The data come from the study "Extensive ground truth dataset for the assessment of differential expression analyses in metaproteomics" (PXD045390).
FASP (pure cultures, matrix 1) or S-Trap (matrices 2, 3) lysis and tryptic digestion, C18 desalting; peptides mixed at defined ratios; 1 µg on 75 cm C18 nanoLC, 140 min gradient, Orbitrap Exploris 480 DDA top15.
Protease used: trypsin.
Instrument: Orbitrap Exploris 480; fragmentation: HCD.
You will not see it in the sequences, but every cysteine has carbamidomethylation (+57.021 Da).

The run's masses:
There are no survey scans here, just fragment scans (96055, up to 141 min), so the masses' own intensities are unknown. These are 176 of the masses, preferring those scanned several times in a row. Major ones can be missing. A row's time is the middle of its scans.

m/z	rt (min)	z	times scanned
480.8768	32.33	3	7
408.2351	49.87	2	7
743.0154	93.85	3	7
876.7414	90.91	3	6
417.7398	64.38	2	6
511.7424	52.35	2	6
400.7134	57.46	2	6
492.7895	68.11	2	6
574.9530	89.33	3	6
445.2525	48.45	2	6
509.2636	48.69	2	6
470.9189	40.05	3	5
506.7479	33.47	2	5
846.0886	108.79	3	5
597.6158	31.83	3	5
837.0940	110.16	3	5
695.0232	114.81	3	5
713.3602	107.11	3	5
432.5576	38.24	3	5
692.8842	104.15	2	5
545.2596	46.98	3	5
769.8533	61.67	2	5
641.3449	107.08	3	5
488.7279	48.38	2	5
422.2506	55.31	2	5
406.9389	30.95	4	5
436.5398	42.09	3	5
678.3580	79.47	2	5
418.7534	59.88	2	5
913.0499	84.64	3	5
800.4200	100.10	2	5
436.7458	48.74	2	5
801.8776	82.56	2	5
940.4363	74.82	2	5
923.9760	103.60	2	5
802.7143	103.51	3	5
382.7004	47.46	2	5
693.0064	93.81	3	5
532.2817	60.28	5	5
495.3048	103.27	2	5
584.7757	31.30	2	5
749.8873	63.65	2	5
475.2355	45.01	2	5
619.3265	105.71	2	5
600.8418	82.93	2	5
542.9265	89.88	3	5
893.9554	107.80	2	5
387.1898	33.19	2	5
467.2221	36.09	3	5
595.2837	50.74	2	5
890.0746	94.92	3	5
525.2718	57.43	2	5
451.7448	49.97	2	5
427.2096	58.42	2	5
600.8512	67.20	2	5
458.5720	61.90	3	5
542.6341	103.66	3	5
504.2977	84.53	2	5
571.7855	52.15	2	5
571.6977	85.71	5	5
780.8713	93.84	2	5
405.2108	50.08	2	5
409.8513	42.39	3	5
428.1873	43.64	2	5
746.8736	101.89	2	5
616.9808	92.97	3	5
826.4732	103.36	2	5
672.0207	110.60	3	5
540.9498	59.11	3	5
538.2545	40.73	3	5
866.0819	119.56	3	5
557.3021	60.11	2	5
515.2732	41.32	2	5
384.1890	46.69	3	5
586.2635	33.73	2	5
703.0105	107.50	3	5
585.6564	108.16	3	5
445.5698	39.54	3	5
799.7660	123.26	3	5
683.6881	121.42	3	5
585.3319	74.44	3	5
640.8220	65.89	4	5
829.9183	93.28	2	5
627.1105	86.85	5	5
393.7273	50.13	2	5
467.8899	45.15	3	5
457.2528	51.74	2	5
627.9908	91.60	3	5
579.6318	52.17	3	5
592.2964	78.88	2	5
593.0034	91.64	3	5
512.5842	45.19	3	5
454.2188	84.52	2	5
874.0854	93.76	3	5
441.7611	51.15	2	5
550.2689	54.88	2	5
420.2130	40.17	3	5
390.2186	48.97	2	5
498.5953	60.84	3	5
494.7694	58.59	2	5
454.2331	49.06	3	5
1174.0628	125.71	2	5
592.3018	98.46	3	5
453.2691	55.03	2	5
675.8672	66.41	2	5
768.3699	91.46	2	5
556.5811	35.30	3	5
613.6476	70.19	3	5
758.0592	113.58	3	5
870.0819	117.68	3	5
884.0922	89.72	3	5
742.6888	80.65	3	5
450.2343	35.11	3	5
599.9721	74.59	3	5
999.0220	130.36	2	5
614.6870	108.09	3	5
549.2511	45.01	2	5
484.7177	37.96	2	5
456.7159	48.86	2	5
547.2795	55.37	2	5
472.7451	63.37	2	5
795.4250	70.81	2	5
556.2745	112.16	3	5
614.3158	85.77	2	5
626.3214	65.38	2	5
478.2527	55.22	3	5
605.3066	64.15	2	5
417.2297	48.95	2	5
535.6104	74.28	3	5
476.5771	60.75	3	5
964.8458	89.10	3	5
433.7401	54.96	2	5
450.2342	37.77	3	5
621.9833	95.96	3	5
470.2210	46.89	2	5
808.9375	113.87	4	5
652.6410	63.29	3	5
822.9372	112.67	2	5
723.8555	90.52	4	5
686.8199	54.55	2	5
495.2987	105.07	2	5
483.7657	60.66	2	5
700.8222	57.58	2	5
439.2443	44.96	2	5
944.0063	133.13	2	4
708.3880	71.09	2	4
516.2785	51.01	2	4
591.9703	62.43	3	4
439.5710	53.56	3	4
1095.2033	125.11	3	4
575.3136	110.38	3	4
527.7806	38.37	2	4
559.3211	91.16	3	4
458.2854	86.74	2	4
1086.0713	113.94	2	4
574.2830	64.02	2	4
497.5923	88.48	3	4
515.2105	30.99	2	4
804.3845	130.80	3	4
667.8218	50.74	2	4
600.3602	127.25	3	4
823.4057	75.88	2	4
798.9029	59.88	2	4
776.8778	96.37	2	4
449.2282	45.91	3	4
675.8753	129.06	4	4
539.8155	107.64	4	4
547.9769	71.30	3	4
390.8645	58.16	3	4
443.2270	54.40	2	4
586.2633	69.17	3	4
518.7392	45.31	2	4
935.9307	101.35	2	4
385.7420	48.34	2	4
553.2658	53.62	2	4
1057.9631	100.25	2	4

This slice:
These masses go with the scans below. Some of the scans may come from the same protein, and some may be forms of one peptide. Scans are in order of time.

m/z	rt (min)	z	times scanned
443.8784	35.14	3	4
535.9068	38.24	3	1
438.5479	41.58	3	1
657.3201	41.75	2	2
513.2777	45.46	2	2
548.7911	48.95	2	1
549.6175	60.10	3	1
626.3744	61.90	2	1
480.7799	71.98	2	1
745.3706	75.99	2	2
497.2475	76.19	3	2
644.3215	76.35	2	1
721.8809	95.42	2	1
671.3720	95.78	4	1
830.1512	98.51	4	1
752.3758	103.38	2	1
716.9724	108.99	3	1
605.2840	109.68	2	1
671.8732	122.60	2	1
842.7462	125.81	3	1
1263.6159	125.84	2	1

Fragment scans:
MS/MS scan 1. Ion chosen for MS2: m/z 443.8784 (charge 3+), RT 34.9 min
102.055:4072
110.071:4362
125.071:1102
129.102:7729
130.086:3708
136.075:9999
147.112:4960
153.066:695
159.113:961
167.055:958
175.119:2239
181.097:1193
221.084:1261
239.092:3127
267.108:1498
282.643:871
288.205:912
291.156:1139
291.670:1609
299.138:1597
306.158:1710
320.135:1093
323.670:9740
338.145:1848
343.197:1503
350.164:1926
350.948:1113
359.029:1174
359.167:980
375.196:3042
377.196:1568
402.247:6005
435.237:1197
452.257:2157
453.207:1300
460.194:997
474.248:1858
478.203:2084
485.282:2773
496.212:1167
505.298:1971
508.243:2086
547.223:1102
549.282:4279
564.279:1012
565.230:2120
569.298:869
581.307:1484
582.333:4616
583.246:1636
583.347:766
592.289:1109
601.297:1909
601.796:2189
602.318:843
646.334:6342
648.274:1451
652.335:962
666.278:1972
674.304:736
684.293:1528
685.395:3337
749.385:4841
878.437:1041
Labelled peaks: 175.119: y1 | 288.205: y2 | 402.247: y3 | 549.282: y4 | 646.334: y5 | 323.670: y5^2 | 338.145: b3 | 496.212: b5 | 583.246: b6 | 684.293: b7 | 485.282: y4-CH4SO | 582.333: y5-CH4SO | 291.670: y5-CH4SO^2 | 320.135: b3-H2O | 478.203: b5-H2O | 565.230: b6-H2O | 666.278: b7-H2O | 102.055: a1 | 110.071: imm. H
Sequence: EAHTGSTPM[Oxidation]NLR
Match confidence: 99%
Likely co-fragmented peptide: KSVHEPM[Oxidation]STGLK/3 at m/z 443.90, with 147.112: y1 | 452.257: b4 | 505.298: y5 | 581.307: b5 | 652.335: y6 | 749.385: y7

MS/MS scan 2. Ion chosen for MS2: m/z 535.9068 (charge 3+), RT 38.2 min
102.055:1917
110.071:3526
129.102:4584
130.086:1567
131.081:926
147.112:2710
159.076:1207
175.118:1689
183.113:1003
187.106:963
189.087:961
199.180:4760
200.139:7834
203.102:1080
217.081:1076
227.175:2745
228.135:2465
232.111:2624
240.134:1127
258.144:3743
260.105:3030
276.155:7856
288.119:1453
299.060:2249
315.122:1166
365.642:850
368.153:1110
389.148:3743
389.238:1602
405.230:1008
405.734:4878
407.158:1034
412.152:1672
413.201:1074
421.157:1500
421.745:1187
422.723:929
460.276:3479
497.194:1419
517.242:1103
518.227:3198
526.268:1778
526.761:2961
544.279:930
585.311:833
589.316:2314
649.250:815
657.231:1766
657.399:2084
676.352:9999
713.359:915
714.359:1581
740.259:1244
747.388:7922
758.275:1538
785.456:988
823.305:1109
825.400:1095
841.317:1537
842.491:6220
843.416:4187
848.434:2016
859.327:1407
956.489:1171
Labelled peaks: 147.112: y1 | 276.155: y2 | 389.238: y3 | 460.276: y4 | 589.316: y5 | 676.352: y6 | 747.388: y7 | 848.434: y8 | 368.153: b3 | 497.194: b4 | 657.231: b5 | 758.275: b6 | 859.327: b7 | 129.102: y1-H2O | 130.086: y1-NH3 | 258.144: y2-H2O | 740.259: b6-H2O | 841.317: b7-H2O | 421.157: b7-H2O^2 | 203.102: a2 | 288.119: internal ASE | 102.055: imm. E | 110.071: imm. H
Sequence: TEHECTTASEALEK
Match confidence: 98%

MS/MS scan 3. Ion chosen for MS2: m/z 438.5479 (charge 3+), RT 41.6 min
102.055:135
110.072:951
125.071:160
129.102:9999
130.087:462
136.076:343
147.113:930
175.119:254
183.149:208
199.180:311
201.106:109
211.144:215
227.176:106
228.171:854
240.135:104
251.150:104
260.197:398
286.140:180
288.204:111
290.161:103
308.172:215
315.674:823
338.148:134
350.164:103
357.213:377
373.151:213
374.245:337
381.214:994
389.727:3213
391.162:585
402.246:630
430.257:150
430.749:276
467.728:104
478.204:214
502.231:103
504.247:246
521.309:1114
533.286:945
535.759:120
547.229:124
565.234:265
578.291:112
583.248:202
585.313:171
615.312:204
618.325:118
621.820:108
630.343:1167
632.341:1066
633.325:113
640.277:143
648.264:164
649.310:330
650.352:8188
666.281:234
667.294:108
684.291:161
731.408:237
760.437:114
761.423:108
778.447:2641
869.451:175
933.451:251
Relative to scan 1, this peptide measures about 15.99 Da lighter. The peaks in common include that scan's b3, b6, b7, y1, y2 and y3. Shifted by that mass, divided by the ion's charge: scan 1's y4 to 533.286, y5 to 630.343, y5^2 to 315.674.
Labelled peaks: 175.119: y1 | 288.204: y2 | 402.246: y3 | 533.286: y4 | 630.343: y5 | 315.674: y5^2 | 338.148: b3 | 583.248: b6 | 684.291: b7 | 478.204: b5-H2O | 565.234: b6-H2O | 666.281: b7-H2O | 102.055: a1 | 110.072: imm. H
Sequence: EAHTGSTPMNLR
Match confidence: 90%
Likely co-fragmented peptide: VKEFNLK/2 at m/z 439.26, with 147.113: y1 | 228.171: b2 | 260.197: y2 | 357.213: b3 | 521.309: y4 | 618.325: b5 | 650.352: y5 | 731.408: b6 | 778.447: y6

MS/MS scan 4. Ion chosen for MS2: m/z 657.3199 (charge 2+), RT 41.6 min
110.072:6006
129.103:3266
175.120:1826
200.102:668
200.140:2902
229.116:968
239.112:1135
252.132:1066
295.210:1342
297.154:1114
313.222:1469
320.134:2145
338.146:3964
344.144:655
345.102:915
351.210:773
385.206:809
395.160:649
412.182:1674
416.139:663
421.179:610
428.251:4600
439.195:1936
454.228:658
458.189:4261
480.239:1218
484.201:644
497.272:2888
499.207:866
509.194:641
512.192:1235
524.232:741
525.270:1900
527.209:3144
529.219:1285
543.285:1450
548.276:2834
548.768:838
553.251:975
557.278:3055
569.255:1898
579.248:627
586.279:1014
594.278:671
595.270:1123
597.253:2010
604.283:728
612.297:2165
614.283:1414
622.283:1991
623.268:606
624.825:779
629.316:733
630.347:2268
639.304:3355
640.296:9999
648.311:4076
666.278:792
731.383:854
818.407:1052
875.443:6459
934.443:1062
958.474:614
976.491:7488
Labelled peaks: 175.120: y1 | 731.383: y6 | 875.443: y8 | 976.491: y9 | 557.278: y10^2 | 338.146: b3 | 439.195: b4 | 958.474: y9-H2O | 480.239: y9-NH3^2 | 548.276: y10-H2O^2 | 548.768: y10-NH3^2 | 320.134: b3-H2O | 421.179: b4-H2O | 648.311: prec-H2O^2 | 110.072: imm. H
Sequence: EAHTGSTPMNLR
Match confidence: 99%

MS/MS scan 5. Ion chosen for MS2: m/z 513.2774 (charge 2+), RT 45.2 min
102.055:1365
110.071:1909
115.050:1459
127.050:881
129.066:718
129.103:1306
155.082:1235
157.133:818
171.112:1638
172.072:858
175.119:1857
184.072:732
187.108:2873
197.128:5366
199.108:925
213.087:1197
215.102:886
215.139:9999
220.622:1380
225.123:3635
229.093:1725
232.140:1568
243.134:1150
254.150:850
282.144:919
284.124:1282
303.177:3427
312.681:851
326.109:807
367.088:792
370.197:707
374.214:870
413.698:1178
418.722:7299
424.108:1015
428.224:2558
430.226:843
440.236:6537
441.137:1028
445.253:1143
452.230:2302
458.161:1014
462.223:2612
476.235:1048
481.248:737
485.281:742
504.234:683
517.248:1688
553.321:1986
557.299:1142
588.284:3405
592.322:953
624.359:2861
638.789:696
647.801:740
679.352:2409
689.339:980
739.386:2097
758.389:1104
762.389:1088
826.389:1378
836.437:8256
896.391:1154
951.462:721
Labelled peaks: 175.119: y1 | 517.248: y5 | 588.284: y6 | 758.389: y8 | 428.224: y9^2 | 171.112: b2
Sequence: IGPGIAGGNNR
Match confidence: 90%
Likely co-fragmented peptide: TPM[Oxidation]SFAGAAR/2 at m/z 512.75, with 199.108: b2 | 374.214: y4 | 445.253: y5 | 592.322: y6 | 679.352: y7 | 826.389: y8

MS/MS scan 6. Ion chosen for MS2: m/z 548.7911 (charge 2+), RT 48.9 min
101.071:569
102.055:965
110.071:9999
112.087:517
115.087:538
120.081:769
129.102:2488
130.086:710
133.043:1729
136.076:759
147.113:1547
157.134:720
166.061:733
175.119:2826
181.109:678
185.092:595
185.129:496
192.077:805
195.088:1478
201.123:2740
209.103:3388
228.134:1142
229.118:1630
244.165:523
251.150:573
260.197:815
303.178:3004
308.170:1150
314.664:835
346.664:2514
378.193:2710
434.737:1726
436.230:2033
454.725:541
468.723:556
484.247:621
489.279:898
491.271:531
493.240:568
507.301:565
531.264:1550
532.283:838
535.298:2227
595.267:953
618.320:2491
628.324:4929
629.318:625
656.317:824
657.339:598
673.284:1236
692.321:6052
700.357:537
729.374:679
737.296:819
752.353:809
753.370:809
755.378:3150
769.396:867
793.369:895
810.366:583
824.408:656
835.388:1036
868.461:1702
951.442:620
Labelled peaks: 175.119: y1 | 489.279: y4 | 618.320: y5 | 755.378: y6 | 378.193: y6^2 | 868.461: y7 | 434.737: y7^2 | 491.271: y8^2 | 229.118: b2 | 201.123: a2 | 102.055: imm. E | 110.071: imm. H | 112.087: imm. R-NH3
Sequence: DILHENTVR
Match confidence: 99%
Likely co-fragmented peptide: AHVQVCGTTPCM[Oxidation]LR/3 at m/z 549.25, with 209.103: b2 | 308.170: b3 | 436.230: b4 | 535.298: b5 | 595.267: y4 | 692.321: y5 | 752.353: b7 | 793.369: y6 | 951.442: y8

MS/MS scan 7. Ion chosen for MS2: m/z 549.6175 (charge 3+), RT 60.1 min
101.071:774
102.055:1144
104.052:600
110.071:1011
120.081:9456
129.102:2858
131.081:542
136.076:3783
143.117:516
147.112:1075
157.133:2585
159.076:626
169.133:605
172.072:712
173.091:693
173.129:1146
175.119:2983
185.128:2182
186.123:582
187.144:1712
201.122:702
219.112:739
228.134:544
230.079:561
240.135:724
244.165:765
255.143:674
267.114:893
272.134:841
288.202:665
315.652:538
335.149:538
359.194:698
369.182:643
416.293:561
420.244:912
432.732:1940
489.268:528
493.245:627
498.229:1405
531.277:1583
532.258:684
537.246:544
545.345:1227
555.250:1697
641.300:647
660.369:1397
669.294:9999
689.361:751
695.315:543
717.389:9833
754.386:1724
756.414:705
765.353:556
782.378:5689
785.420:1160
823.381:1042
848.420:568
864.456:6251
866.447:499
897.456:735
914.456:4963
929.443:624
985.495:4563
Labelled peaks: 175.119: y1 | 416.293: y3 | 545.345: y4 | 660.369: y5 | 717.389: y6 | 359.194: y6^2 | 864.456: y7 | 432.732: y7^2 | 489.268: y8^2 | 272.134: b2 | 369.182: b3 | 498.229: b4 | 555.250: b5 | 669.294: b6 | 335.149: b6^2 | 782.378: b7 | 929.443: b8 | 537.246: b5-H2O | 765.353: b7-NH3 | 641.300: a6 | 754.386: a7 | 172.072: internal GN | 228.134: internal NL | 102.055: imm. E | 120.081: imm. F
Sequence: RDPEGNLFGDELKR selected as M+1
Match confidence: 99%

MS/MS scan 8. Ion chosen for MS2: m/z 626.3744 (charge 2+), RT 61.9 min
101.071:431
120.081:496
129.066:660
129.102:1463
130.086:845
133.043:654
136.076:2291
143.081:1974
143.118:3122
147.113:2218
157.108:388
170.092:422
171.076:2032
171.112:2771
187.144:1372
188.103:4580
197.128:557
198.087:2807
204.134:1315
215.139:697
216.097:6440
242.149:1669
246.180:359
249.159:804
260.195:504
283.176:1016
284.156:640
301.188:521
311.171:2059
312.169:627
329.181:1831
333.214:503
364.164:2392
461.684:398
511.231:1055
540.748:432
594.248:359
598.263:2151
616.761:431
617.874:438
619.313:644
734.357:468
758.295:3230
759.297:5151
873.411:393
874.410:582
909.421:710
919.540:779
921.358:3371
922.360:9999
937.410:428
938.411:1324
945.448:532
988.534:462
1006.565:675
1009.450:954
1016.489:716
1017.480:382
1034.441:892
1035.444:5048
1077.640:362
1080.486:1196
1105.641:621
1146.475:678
Labelled peaks: 147.113: y1 | 246.180: y2 | 333.214: y3 | 919.540: b9 | 1006.565: b10 | 1105.641: b11 | 129.102: y1-H2O | 130.086: y1-NH3 | 1077.640: y11-H2O
Sequence: RPVAPIGLDSVK
Match confidence: 90%
Likely co-fragmented peptide: NTLYCSFCGK/2 at m/z 625.27, with 204.134: y2 | 216.097: b2 | 329.181: b3 | 364.164: y3 | 511.231: y4 | 598.263: y5 | 758.295: y6 | 921.358: y7 | 1034.441: y8

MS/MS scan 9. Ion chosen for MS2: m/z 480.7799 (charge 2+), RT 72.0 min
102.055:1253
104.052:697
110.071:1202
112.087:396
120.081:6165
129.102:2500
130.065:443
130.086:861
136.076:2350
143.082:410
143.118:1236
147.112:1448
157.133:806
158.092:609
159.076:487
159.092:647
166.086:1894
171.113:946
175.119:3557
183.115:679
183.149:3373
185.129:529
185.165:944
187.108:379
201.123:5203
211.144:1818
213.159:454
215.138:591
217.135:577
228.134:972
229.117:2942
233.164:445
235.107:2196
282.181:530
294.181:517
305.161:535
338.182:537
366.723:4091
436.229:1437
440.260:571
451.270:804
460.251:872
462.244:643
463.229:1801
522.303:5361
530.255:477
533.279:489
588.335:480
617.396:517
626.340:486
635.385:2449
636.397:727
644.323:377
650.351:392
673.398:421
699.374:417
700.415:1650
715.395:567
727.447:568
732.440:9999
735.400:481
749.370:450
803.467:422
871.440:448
Labelled peaks: 175.119: y1 | 338.182: y2 | 451.270: y3 | 522.303: y4 | 635.385: y5 | 732.440: y6 | 366.723: y6^2 | 229.117: b2 | 158.092: y1-NH3 | 201.123: a2 | 157.133: internal LA-CO | 183.149: internal PL-CO | 185.129: internal LA | 211.144: internal PL | 282.181: internal PLA | 102.055: imm. E | 112.087: imm. R-NH3 | 136.076: imm. Y
Sequence: VEPLAIYR
Match confidence: 99%

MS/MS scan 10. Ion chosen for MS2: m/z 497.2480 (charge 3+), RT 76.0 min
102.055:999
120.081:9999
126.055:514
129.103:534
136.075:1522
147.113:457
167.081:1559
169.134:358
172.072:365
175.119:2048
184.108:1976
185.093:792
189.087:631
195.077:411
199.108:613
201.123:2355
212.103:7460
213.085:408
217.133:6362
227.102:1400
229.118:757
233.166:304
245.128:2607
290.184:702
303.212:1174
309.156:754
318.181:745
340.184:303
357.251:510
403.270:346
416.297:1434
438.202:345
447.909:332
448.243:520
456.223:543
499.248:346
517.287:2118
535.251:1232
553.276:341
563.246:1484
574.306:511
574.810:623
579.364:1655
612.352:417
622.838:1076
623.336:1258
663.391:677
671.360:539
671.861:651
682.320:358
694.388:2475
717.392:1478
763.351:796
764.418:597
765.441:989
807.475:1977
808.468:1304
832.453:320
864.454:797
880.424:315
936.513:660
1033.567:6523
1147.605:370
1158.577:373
Labelled peaks: 175.119: y1 | 303.212: y2 | 416.297: y3 | 717.392: y6 | 864.454: y7 | 574.810: y10^2 | 213.085: b2 | 195.077: b2-H2O | 185.093: a2 | 318.181: internal LFG | 102.055: imm. E | 120.081: imm. F
Sequence: DPEGNLFGDELKR
Match confidence: 99%
Likely co-fragmented peptide: FPPNPEIDYIKR/3 at m/z 496.93, with 245.128: b2 | 456.223: b4 | 553.276: b5 | 579.364: y4 | 682.320: b6 | 694.388: y5 | 807.475: y6 | 936.513: y7 | 1033.567: y8 | 1147.605: y9

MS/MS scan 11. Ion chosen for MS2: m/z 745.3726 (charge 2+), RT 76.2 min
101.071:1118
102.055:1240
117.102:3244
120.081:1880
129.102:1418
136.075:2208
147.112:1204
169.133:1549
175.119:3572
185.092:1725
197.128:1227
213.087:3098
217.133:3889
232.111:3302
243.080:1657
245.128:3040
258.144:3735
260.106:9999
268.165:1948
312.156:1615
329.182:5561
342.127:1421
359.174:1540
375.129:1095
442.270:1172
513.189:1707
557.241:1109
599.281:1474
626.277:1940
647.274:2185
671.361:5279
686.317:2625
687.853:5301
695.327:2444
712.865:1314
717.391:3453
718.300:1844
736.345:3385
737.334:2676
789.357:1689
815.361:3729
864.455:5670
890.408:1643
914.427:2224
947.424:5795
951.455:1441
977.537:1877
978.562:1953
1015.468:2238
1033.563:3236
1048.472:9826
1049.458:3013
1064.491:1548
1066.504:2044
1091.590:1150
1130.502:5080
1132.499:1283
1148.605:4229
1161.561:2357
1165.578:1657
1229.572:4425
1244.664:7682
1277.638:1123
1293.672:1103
The same neutral mass as scan 10, in a different charge state and at about the same time. The peaks in common include scan 10's b2, y1, y6 and y7.
Labelled peaks: 175.119: y1 | 717.391: y6 | 864.455: y7 | 977.537: y8 | 1091.590: y9 | 1148.605: y10 | 1277.638: y11 | 687.853: y12^2 | 213.087: b2 | 342.127: b3 | 513.189: b5 | 626.277: b6 | 185.092: a2 | 102.055: imm. E | 120.081: imm. F
Sequence: DPEGNLFGDELKR
Match confidence: 90%
Likely co-fragmented peptide: VCVDTVESGFM[Oxidation]TK/2 at m/z 744.84, with 147.112: y1 | 260.106: b2 | 359.174: b3 | 599.281: y5 | 686.317: y6 | 815.361: y7 | 914.427: y8 | 1015.468: y9 | 1130.502: y10 | 1229.572: y11

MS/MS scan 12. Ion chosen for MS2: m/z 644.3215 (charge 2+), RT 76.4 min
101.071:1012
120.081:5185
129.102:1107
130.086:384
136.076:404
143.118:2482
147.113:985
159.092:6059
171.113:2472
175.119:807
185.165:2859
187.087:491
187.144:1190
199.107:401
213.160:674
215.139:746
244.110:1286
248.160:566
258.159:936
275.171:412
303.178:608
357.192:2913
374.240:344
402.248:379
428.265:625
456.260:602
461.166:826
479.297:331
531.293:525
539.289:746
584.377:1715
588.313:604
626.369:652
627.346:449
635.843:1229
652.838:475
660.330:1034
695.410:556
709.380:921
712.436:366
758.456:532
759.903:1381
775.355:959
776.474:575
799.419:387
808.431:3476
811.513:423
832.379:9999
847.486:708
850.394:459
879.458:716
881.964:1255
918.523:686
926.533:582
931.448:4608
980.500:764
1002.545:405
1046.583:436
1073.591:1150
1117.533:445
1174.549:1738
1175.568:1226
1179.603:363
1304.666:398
Labelled peaks: 175.119: y1 | 303.178: y3 | 402.248: y4 | 531.293: y5 | 660.330: y6 | 775.355: y7 | 832.379: y8 | 931.448: y9 | 1117.533: y10 | 1174.549: y11 | 171.113: b2 | 357.192: b3 | 456.260: b4 | 143.118: a2 | 428.265: a4 | 244.110: internal GW | 159.092: imm. W
Sequence: IGWVGDEEVGAR
Match confidence: 99%
Likely co-fragmented peptide: VIQDFM[Oxidation]AQTGDVEFGKK/3 at m/z 643.65, with 147.113: y1 | 213.160: b2 | 479.297: y4 | 879.458: y8 | 980.500: y9 | 1179.603: y11

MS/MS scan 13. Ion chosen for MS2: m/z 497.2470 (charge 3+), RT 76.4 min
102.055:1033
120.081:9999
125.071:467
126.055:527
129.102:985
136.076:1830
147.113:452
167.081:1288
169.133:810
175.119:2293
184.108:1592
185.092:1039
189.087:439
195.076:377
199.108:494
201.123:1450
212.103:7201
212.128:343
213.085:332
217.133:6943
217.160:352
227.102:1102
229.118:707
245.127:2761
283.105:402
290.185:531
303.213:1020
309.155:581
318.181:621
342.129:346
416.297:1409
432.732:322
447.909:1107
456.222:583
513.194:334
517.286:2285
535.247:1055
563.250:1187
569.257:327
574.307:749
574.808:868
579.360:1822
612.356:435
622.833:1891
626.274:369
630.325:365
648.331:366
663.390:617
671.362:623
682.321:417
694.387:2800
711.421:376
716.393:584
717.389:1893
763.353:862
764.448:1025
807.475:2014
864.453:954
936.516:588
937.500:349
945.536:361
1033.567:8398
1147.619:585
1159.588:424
The same precursor as scan 10 and at about the same time. Recurring here: scan 10's b2, y1, y2, y3, y6, y7 and y10^2.
Labelled peaks: 175.119: y1 | 303.213: y2 | 416.297: y3 | 717.389: y6 | 864.453: y7 | 432.732: y7^2 | 574.808: y10^2 | 213.085: b2 | 342.129: b3 | 513.194: b5 | 626.274: b6 | 630.325: y11-H2O^2 | 195.076: b2-H2O | 185.092: a2 | 318.181: internal LFG | 102.055: imm. E | 120.081: imm. F
Sequence: DPEGNLFGDELKR
Match confidence: 99%
Likely co-fragmented peptide: FPPNPEIDYIKR/3 at m/z 496.93, with 245.127: b2 | 456.222: b4 | 579.360: y4 | 682.321: b6 | 694.387: y5 | 807.475: y6 | 936.516: y7 | 1033.567: y8

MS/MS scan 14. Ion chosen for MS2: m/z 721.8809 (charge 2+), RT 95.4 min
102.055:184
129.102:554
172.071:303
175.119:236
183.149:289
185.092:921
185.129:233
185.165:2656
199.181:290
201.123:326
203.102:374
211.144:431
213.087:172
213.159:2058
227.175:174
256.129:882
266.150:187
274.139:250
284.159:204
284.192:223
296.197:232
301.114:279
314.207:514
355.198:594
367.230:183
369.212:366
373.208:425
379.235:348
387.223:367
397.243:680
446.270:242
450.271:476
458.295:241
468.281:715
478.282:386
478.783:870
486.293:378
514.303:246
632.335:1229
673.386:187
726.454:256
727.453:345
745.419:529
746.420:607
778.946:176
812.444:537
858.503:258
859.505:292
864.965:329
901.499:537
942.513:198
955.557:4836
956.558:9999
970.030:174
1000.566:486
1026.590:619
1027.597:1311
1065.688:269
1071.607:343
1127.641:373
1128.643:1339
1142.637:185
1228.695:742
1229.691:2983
Labelled peaks: 673.386: y6 | 901.499: y8 | 1000.566: y9 | 1071.607: y10 | 1142.637: y11 | 172.071: b2 | 301.114: b3 | 129.102: y1-H2O | 102.055: imm. E
Sequence: GNEAAVDLANDIIK
Match confidence: 90%
Likely co-fragmented peptide: IVTTAPLIGEAISR/2 at m/z 720.92, with 175.119: y1 | 213.159: b2 | 314.207: b3 | 446.270: y4 | 486.293: b5 | 632.335: y6 | 745.419: y7 | 858.503: y8 | 955.557: y9 | 1026.590: y10 | 1127.641: y11 | 1228.695: y12

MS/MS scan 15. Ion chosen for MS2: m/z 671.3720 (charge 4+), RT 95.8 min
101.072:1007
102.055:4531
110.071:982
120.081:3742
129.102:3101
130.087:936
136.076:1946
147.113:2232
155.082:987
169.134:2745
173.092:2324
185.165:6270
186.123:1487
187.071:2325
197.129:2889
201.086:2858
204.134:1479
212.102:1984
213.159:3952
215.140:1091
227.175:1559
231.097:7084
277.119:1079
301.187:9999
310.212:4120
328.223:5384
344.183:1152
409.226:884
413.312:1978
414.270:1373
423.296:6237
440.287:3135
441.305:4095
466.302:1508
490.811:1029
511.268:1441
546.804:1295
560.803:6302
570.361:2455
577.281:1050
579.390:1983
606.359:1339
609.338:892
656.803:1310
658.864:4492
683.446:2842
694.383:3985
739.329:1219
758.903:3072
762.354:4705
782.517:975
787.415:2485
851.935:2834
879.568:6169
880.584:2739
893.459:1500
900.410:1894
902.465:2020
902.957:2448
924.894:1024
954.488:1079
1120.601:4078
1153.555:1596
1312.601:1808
Labelled peaks: 147.113: y1 | 204.134: y2 | 301.187: y3 | 414.270: y4 | 570.361: y6 | 683.446: y7 | 782.517: y8 | 879.568: y9 | 440.287: y9^2 | 490.811: y10^2 | 409.226: b8^2 | 511.268: b10^2 | 1120.601: b11 | 560.803: b11^2 | 658.864: b13^2 | 694.383: b14^2 | 758.903: b15^2 | 787.415: b16^2 | 851.935: b17^2 | 902.465: b18^2 | 129.102: y1-H2O | 130.087: y1-NH3 | 186.123: y2-H2O | 893.459: b18-H2O^2 | 155.082: internal PG | 169.134: internal PV-CO | 173.092: internal AE-CO | 185.165: internal VI-CO | 187.071: internal EG | 197.129: internal PV | 201.086: internal AE | 213.159: internal VI | 231.097: internal ET | 310.212: internal PVI | 466.302: internal PVIGV | 579.390: internal PVIGVI | 102.055: imm. E | 110.071: imm. H | 120.081: imm. F
Sequence: ARPVNAAHFGVPVAEGETPVIGVIPGK
Match confidence: 50%
Other candidates: ARPVNAAHFGVPVAEGETPVIGVLPGK, probability 50%
I/L variants: identical fragment masses.

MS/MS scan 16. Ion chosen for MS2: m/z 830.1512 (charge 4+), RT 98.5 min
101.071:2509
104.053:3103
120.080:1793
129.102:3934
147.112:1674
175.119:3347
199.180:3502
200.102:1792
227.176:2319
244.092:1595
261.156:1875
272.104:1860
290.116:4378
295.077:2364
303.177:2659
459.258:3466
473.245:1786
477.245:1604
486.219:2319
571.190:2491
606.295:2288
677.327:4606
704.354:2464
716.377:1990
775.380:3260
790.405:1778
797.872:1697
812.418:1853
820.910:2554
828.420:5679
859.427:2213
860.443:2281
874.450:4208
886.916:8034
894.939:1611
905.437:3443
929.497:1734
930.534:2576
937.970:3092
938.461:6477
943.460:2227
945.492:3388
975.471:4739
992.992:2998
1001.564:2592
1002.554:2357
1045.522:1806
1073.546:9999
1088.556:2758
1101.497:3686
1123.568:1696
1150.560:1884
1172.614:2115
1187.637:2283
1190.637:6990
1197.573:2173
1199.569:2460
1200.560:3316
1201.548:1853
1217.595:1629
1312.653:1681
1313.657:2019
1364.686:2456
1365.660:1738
Labelled peaks: 147.112: y1 | 261.156: y3 | 459.258: y5 | 1197.573: y12 | 828.420: y16^2 | 290.116: b3 | 1201.548: b23^2 | 129.102: y1-H2O | 272.104: b3-H2O | 975.471: b9-H2O | 101.071: imm. Q | 104.053: imm. M | 120.080: imm. F
Sequence: MGTMFATRPGTDPDALPVYVGSHLDTQPTGGK
Match confidence: 60%
Likely co-fragmented peptide: KISTSEEVAQVGTISANGDKQVGLDIAEAMQK/4 at m/z 830.18, with 477.245: y4 | 677.327: y6 | 775.380: b7 | 790.405: y7 | 874.450: b8 | 905.437: y8 | 945.492: b9 | 1073.546: b10 | 1172.614: b11

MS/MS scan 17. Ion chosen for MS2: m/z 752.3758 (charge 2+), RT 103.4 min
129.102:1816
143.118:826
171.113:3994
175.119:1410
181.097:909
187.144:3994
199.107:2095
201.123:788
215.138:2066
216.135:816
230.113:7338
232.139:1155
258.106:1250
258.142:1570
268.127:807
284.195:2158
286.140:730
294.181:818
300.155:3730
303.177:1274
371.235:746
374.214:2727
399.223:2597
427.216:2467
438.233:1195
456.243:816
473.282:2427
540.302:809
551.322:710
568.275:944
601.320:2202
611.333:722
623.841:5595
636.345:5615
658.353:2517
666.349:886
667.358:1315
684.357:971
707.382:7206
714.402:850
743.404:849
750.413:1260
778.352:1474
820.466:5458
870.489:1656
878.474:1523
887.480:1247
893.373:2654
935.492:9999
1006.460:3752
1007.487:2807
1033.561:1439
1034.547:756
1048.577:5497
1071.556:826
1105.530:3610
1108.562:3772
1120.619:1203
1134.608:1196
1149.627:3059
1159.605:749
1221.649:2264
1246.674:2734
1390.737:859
Labelled peaks: 175.119: y1 | 778.352: y6 | 893.373: y7 | 1006.460: y8 | 1105.530: y9 | 300.155: b3 | 399.223: b4
Sequence: ADLVVLDSLENCR
Match confidence: 90%
Likely co-fragmented peptide: LGSPTLDLAYVAAGR/2 at m/z 752.41, with 171.113: b2 | 232.139: y2 | 258.142: b3 | 303.177: y3 | 374.214: y4 | 456.243: b5 | 473.282: y5 | 636.345: y6 | 684.357: b7 | 707.382: y7 | 820.466: y8 | 935.492: y9 | 1048.577: y10 | 1149.627: y11 | 1246.674: y12 | 1390.737: y14

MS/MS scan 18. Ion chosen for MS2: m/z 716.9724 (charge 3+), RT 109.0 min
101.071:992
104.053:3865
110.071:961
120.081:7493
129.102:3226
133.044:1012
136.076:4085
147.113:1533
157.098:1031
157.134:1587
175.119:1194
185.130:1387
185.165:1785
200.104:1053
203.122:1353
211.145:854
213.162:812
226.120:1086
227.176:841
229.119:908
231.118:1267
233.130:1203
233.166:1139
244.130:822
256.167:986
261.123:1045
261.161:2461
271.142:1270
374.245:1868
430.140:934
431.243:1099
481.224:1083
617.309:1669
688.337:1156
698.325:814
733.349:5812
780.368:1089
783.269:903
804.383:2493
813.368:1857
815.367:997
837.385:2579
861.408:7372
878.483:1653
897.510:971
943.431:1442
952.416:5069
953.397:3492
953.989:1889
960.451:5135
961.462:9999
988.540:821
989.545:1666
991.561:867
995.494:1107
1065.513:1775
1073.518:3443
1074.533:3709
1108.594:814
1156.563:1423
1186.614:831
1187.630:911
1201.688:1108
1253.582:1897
Labelled peaks: 147.113: y1 | 431.243: y3 | 617.309: y5 | 780.368: y6 | 837.385: y7 | 952.416: y8 | 1065.513: y9 | 1253.582: y11 | 783.269: b6 | 129.102: y1-H2O | 133.044: a1 | 101.071: imm. Q | 104.053: imm. M | 110.071: imm. H | 120.081: imm. F | 136.076: imm. Y
Sequence: CSQEDYLGMIDGYADHFK
Match confidence: 99%
Likely co-fragmented peptide: QAAPGCDLFIIVGAPNSSNSK/3 at m/z 716.03, with 200.104: b2 | 271.142: b3 | 733.349: y7 | 861.408: y9 | 1073.518: b10

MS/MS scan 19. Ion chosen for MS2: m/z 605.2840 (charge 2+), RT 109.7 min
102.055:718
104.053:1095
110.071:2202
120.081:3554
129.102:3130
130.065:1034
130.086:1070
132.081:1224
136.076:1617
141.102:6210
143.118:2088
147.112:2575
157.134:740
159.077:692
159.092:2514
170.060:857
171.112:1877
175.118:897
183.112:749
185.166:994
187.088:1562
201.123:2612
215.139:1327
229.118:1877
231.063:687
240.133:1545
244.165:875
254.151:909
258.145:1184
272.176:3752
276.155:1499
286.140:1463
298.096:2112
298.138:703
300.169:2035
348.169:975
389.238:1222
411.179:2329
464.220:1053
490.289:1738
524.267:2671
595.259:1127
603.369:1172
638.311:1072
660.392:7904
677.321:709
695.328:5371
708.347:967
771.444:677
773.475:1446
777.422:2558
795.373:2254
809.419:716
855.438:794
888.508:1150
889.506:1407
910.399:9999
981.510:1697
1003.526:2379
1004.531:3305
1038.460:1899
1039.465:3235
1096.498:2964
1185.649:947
Labelled peaks: 147.112: y1 | 464.220: y4 | 595.259: y5 | 298.138: y5^2 | 708.347: y6 | 795.373: y7 | 910.399: y8 | 1096.498: y9 | 300.169: b2 | 129.102: y1-H2O | 130.086: y1-NH3 | 201.123: y2-NH3 | 272.176: a2 | 104.053: imm. M | 159.092: imm. W
Sequence: LWDSLMDMAK
Match confidence: 99%
Likely co-fragmented peptide: HCLLNGLDDIGLTLEK/3 at m/z 604.32, with 276.155: y2 | 298.096: b2 | 389.238: y3 | 411.179: b3 | 490.289: y4 | 524.267: b4 | 603.369: y5 | 638.311: b5 | 660.392: y6 | 695.328: b6 | 773.475: y7 | 888.508: y8 | 1003.526: y9

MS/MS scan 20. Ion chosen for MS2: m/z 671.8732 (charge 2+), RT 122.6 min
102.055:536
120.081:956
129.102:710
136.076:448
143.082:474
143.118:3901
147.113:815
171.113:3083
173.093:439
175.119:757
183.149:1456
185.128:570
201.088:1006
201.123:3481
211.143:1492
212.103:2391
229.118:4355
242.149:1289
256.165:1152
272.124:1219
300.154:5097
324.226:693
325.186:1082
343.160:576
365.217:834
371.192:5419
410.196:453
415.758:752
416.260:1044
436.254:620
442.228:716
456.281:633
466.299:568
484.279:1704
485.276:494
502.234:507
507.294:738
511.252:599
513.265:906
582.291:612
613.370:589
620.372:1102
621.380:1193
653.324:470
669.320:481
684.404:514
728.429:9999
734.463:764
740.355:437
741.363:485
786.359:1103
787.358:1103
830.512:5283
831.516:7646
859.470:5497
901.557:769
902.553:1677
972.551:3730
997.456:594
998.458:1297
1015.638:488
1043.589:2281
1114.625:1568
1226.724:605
Labelled peaks: 175.119: y1 | 728.429: y6 | 859.470: y7 | 972.551: y8 | 1043.589: y9 | 1114.625: y10 | 229.118: b2 | 300.154: b3 | 371.192: b4 | 484.279: b5 | 613.370: y5-H2O | 201.123: a2 | 456.281: a5 | 143.082: internal AA | 183.149: internal PI-CO | 185.128: internal LA | 211.143: internal PI | 256.165: internal LAA | 324.226: internal PII | 102.055: imm. E
Sequence: DLAALMPIITER
Match confidence: 99%
Likely co-fragmented peptide: AVAEAASADPNLAPLLAAFAK/3 at m/z 671.03, with 147.113: y1 | 171.113: b2 | 242.149: b3 | 365.217: y3 | 436.254: y4 | 442.228: b5 | 507.294: y5 | 513.265: b6 | 620.372: y6 | 786.359: b9 | 830.512: y8 | 997.456: b11

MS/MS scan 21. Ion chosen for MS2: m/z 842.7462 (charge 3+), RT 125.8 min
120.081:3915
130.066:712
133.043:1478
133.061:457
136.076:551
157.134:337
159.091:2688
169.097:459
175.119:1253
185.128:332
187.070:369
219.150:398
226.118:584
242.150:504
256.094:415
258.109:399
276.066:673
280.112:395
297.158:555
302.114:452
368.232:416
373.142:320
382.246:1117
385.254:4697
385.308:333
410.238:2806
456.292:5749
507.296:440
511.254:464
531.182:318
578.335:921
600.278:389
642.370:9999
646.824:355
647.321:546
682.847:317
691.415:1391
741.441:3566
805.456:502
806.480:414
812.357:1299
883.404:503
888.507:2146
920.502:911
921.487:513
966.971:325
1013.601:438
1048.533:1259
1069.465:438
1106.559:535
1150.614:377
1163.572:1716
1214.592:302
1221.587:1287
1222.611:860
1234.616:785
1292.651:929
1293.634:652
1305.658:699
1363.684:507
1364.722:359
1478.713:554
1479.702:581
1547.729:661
Labelled peaks: 175.119: y1 | 385.254: y3 | 456.292: y4 | 642.370: y5 | 741.441: y6 | 888.507: y7 | 1048.533: y8 | 1163.572: y9 | 1234.616: y10 | 1305.658: y11 | 185.128: b2 | 242.150: b3 | 410.238: b5 | 507.296: b6 | 578.335: b7 | 691.415: b8 | 805.456: b9 | 920.502: b10 | 1106.559: b11 | 1221.587: b12 | 1292.651: b13 | 1363.684: b14 | 1478.713: b15 | 368.232: y3-NH3 | 157.134: a2 | 382.246: a5 | 169.097: internal PA | 187.070: internal DA | 226.118: internal AGP | 258.109: internal DAA | 276.066: internal DC | 297.158: internal AGPA | 302.114: internal DW | 511.254: internal PALND | 531.182: internal NDWD | 120.081: imm. F | 133.043: imm. C(cam) | 159.091: imm. W
Sequence: LAGPAPALNDWDAADCFVWAPLR
Match confidence: 50%
Other candidates: LAGPAPAINDWDAADCFVWAPLR, probability 50%
I/L variants: identical fragment masses.

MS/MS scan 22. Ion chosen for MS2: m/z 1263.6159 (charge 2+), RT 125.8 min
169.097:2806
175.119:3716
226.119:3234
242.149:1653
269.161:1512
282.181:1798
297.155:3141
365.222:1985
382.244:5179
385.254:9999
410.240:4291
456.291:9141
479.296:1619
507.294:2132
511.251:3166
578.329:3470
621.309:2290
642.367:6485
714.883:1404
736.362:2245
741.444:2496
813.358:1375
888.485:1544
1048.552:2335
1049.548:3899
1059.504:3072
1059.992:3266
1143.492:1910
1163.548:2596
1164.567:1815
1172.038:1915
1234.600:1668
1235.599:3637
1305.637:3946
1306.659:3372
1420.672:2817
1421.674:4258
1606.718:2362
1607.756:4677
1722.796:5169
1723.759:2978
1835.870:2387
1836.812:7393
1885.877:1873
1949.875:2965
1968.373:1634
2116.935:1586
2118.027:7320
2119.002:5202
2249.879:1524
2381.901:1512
Labelled peaks: 175.119: y1 | 385.254: y3 | 456.291: y4 | 642.367: y5 | 741.444: y6 | 1048.552: y8 | 1163.548: y9 | 1234.600: y10 | 1305.637: y11 | 1420.672: y12 | 1606.718: y13 | 242.149: b3 | 410.240: b5 | 507.294: b6 | 578.329: b7 | 382.244: a5 | 479.296: a6 | 226.119: internal AGP | 282.181: internal PAL | 297.155: internal AGPA | 511.251: internal PALND | 1421.674: y12 iso1
Sequence: LAGPAPALNDWDAADCFVWAPLR
Match confidence: 50%
Other candidates: LAGPAPAINDWDAADCFVWAPLR, probability 50%
I/L variants: identical fragment masses.

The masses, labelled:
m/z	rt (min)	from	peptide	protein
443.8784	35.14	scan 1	EAHTGSTPM[Oxidation]NLR	atcC
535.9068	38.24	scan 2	TEHECTTASEALEK	ade1
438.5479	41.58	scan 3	EAHTGSTPMNLR	atcC
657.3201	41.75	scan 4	EAHTGSTPMNLR	atcC
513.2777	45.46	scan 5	IGPGIAGGNNR	atcC
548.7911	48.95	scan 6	DILHENTVR	Uncharacterized protein (Q1MHL8)
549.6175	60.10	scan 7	RDPEGNLFGDELKR selected as M+1	atcC
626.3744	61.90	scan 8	RPVAPIGLDSVK	ade1
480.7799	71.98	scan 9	VEPLAIYR	ade1
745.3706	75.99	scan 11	DPEGNLFGDELKR	atcC
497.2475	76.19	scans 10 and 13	DPEGNLFGDELKR	atcC
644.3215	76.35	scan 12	IGWVGDEEVGAR	atcC
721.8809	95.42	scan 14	GNEAAVDLANDIIK	ade1
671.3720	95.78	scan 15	ARPVNAAHFGVPVAEGETPVIGVIPGK (I or L uncertain)	ade1
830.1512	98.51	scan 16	MGTMFATRPGTDPDALPVYVGSHLDTQPTGGK (uncertain)	atcC, if the peptide is right
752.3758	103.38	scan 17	ADLVVLDSLENCR	ade1
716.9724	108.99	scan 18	CSQEDYLGMIDGYADHFK	Uncharacterized protein (Q1MHL8)
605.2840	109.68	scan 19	LWDSLMDMAK	atcC
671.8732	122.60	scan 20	DLAALMPIITER	ade1
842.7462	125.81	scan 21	LAGPAPALNDWDAADCFVWAPLR (I or L uncertain)	Uncharacterized protein (Q1MHL8)
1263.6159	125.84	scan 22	LAGPAPALNDWDAADCFVWAPLR (I or L uncertain)	Uncharacterized protein (Q1MHL8)

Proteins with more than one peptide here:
- Scans 1, 3, 4, 5, 7, 10, 11, 12, 13 and 19: 6 peptides of N-carbamyl-L-cysteine amidohydrolase (atcC, Q1MCX5, Rhizobium johnstonii). These scans cover residues 16-36, 161-186 and 229-240 of its 417 residues. Scan 16 may belong here too.
- Scans 2, 8, 9, 14, 15, 17 and 20: 7 peptides of Adenine deaminase 1 (ade1, Q1MDE8, Rhizobium johnstonii). These scans cover residues 221-234, 251-262, 297-304, 328-340, 360-398 and 412-425 of its 569 residues.
- Scans 6, 18, 21 and 22: 3 peptides of Uncharacterized protein (RL2053, Q1MHL8, Rhizobium johnstonii). These scans cover residues 23-45, 70-78 and 228-245 of its 290 residues.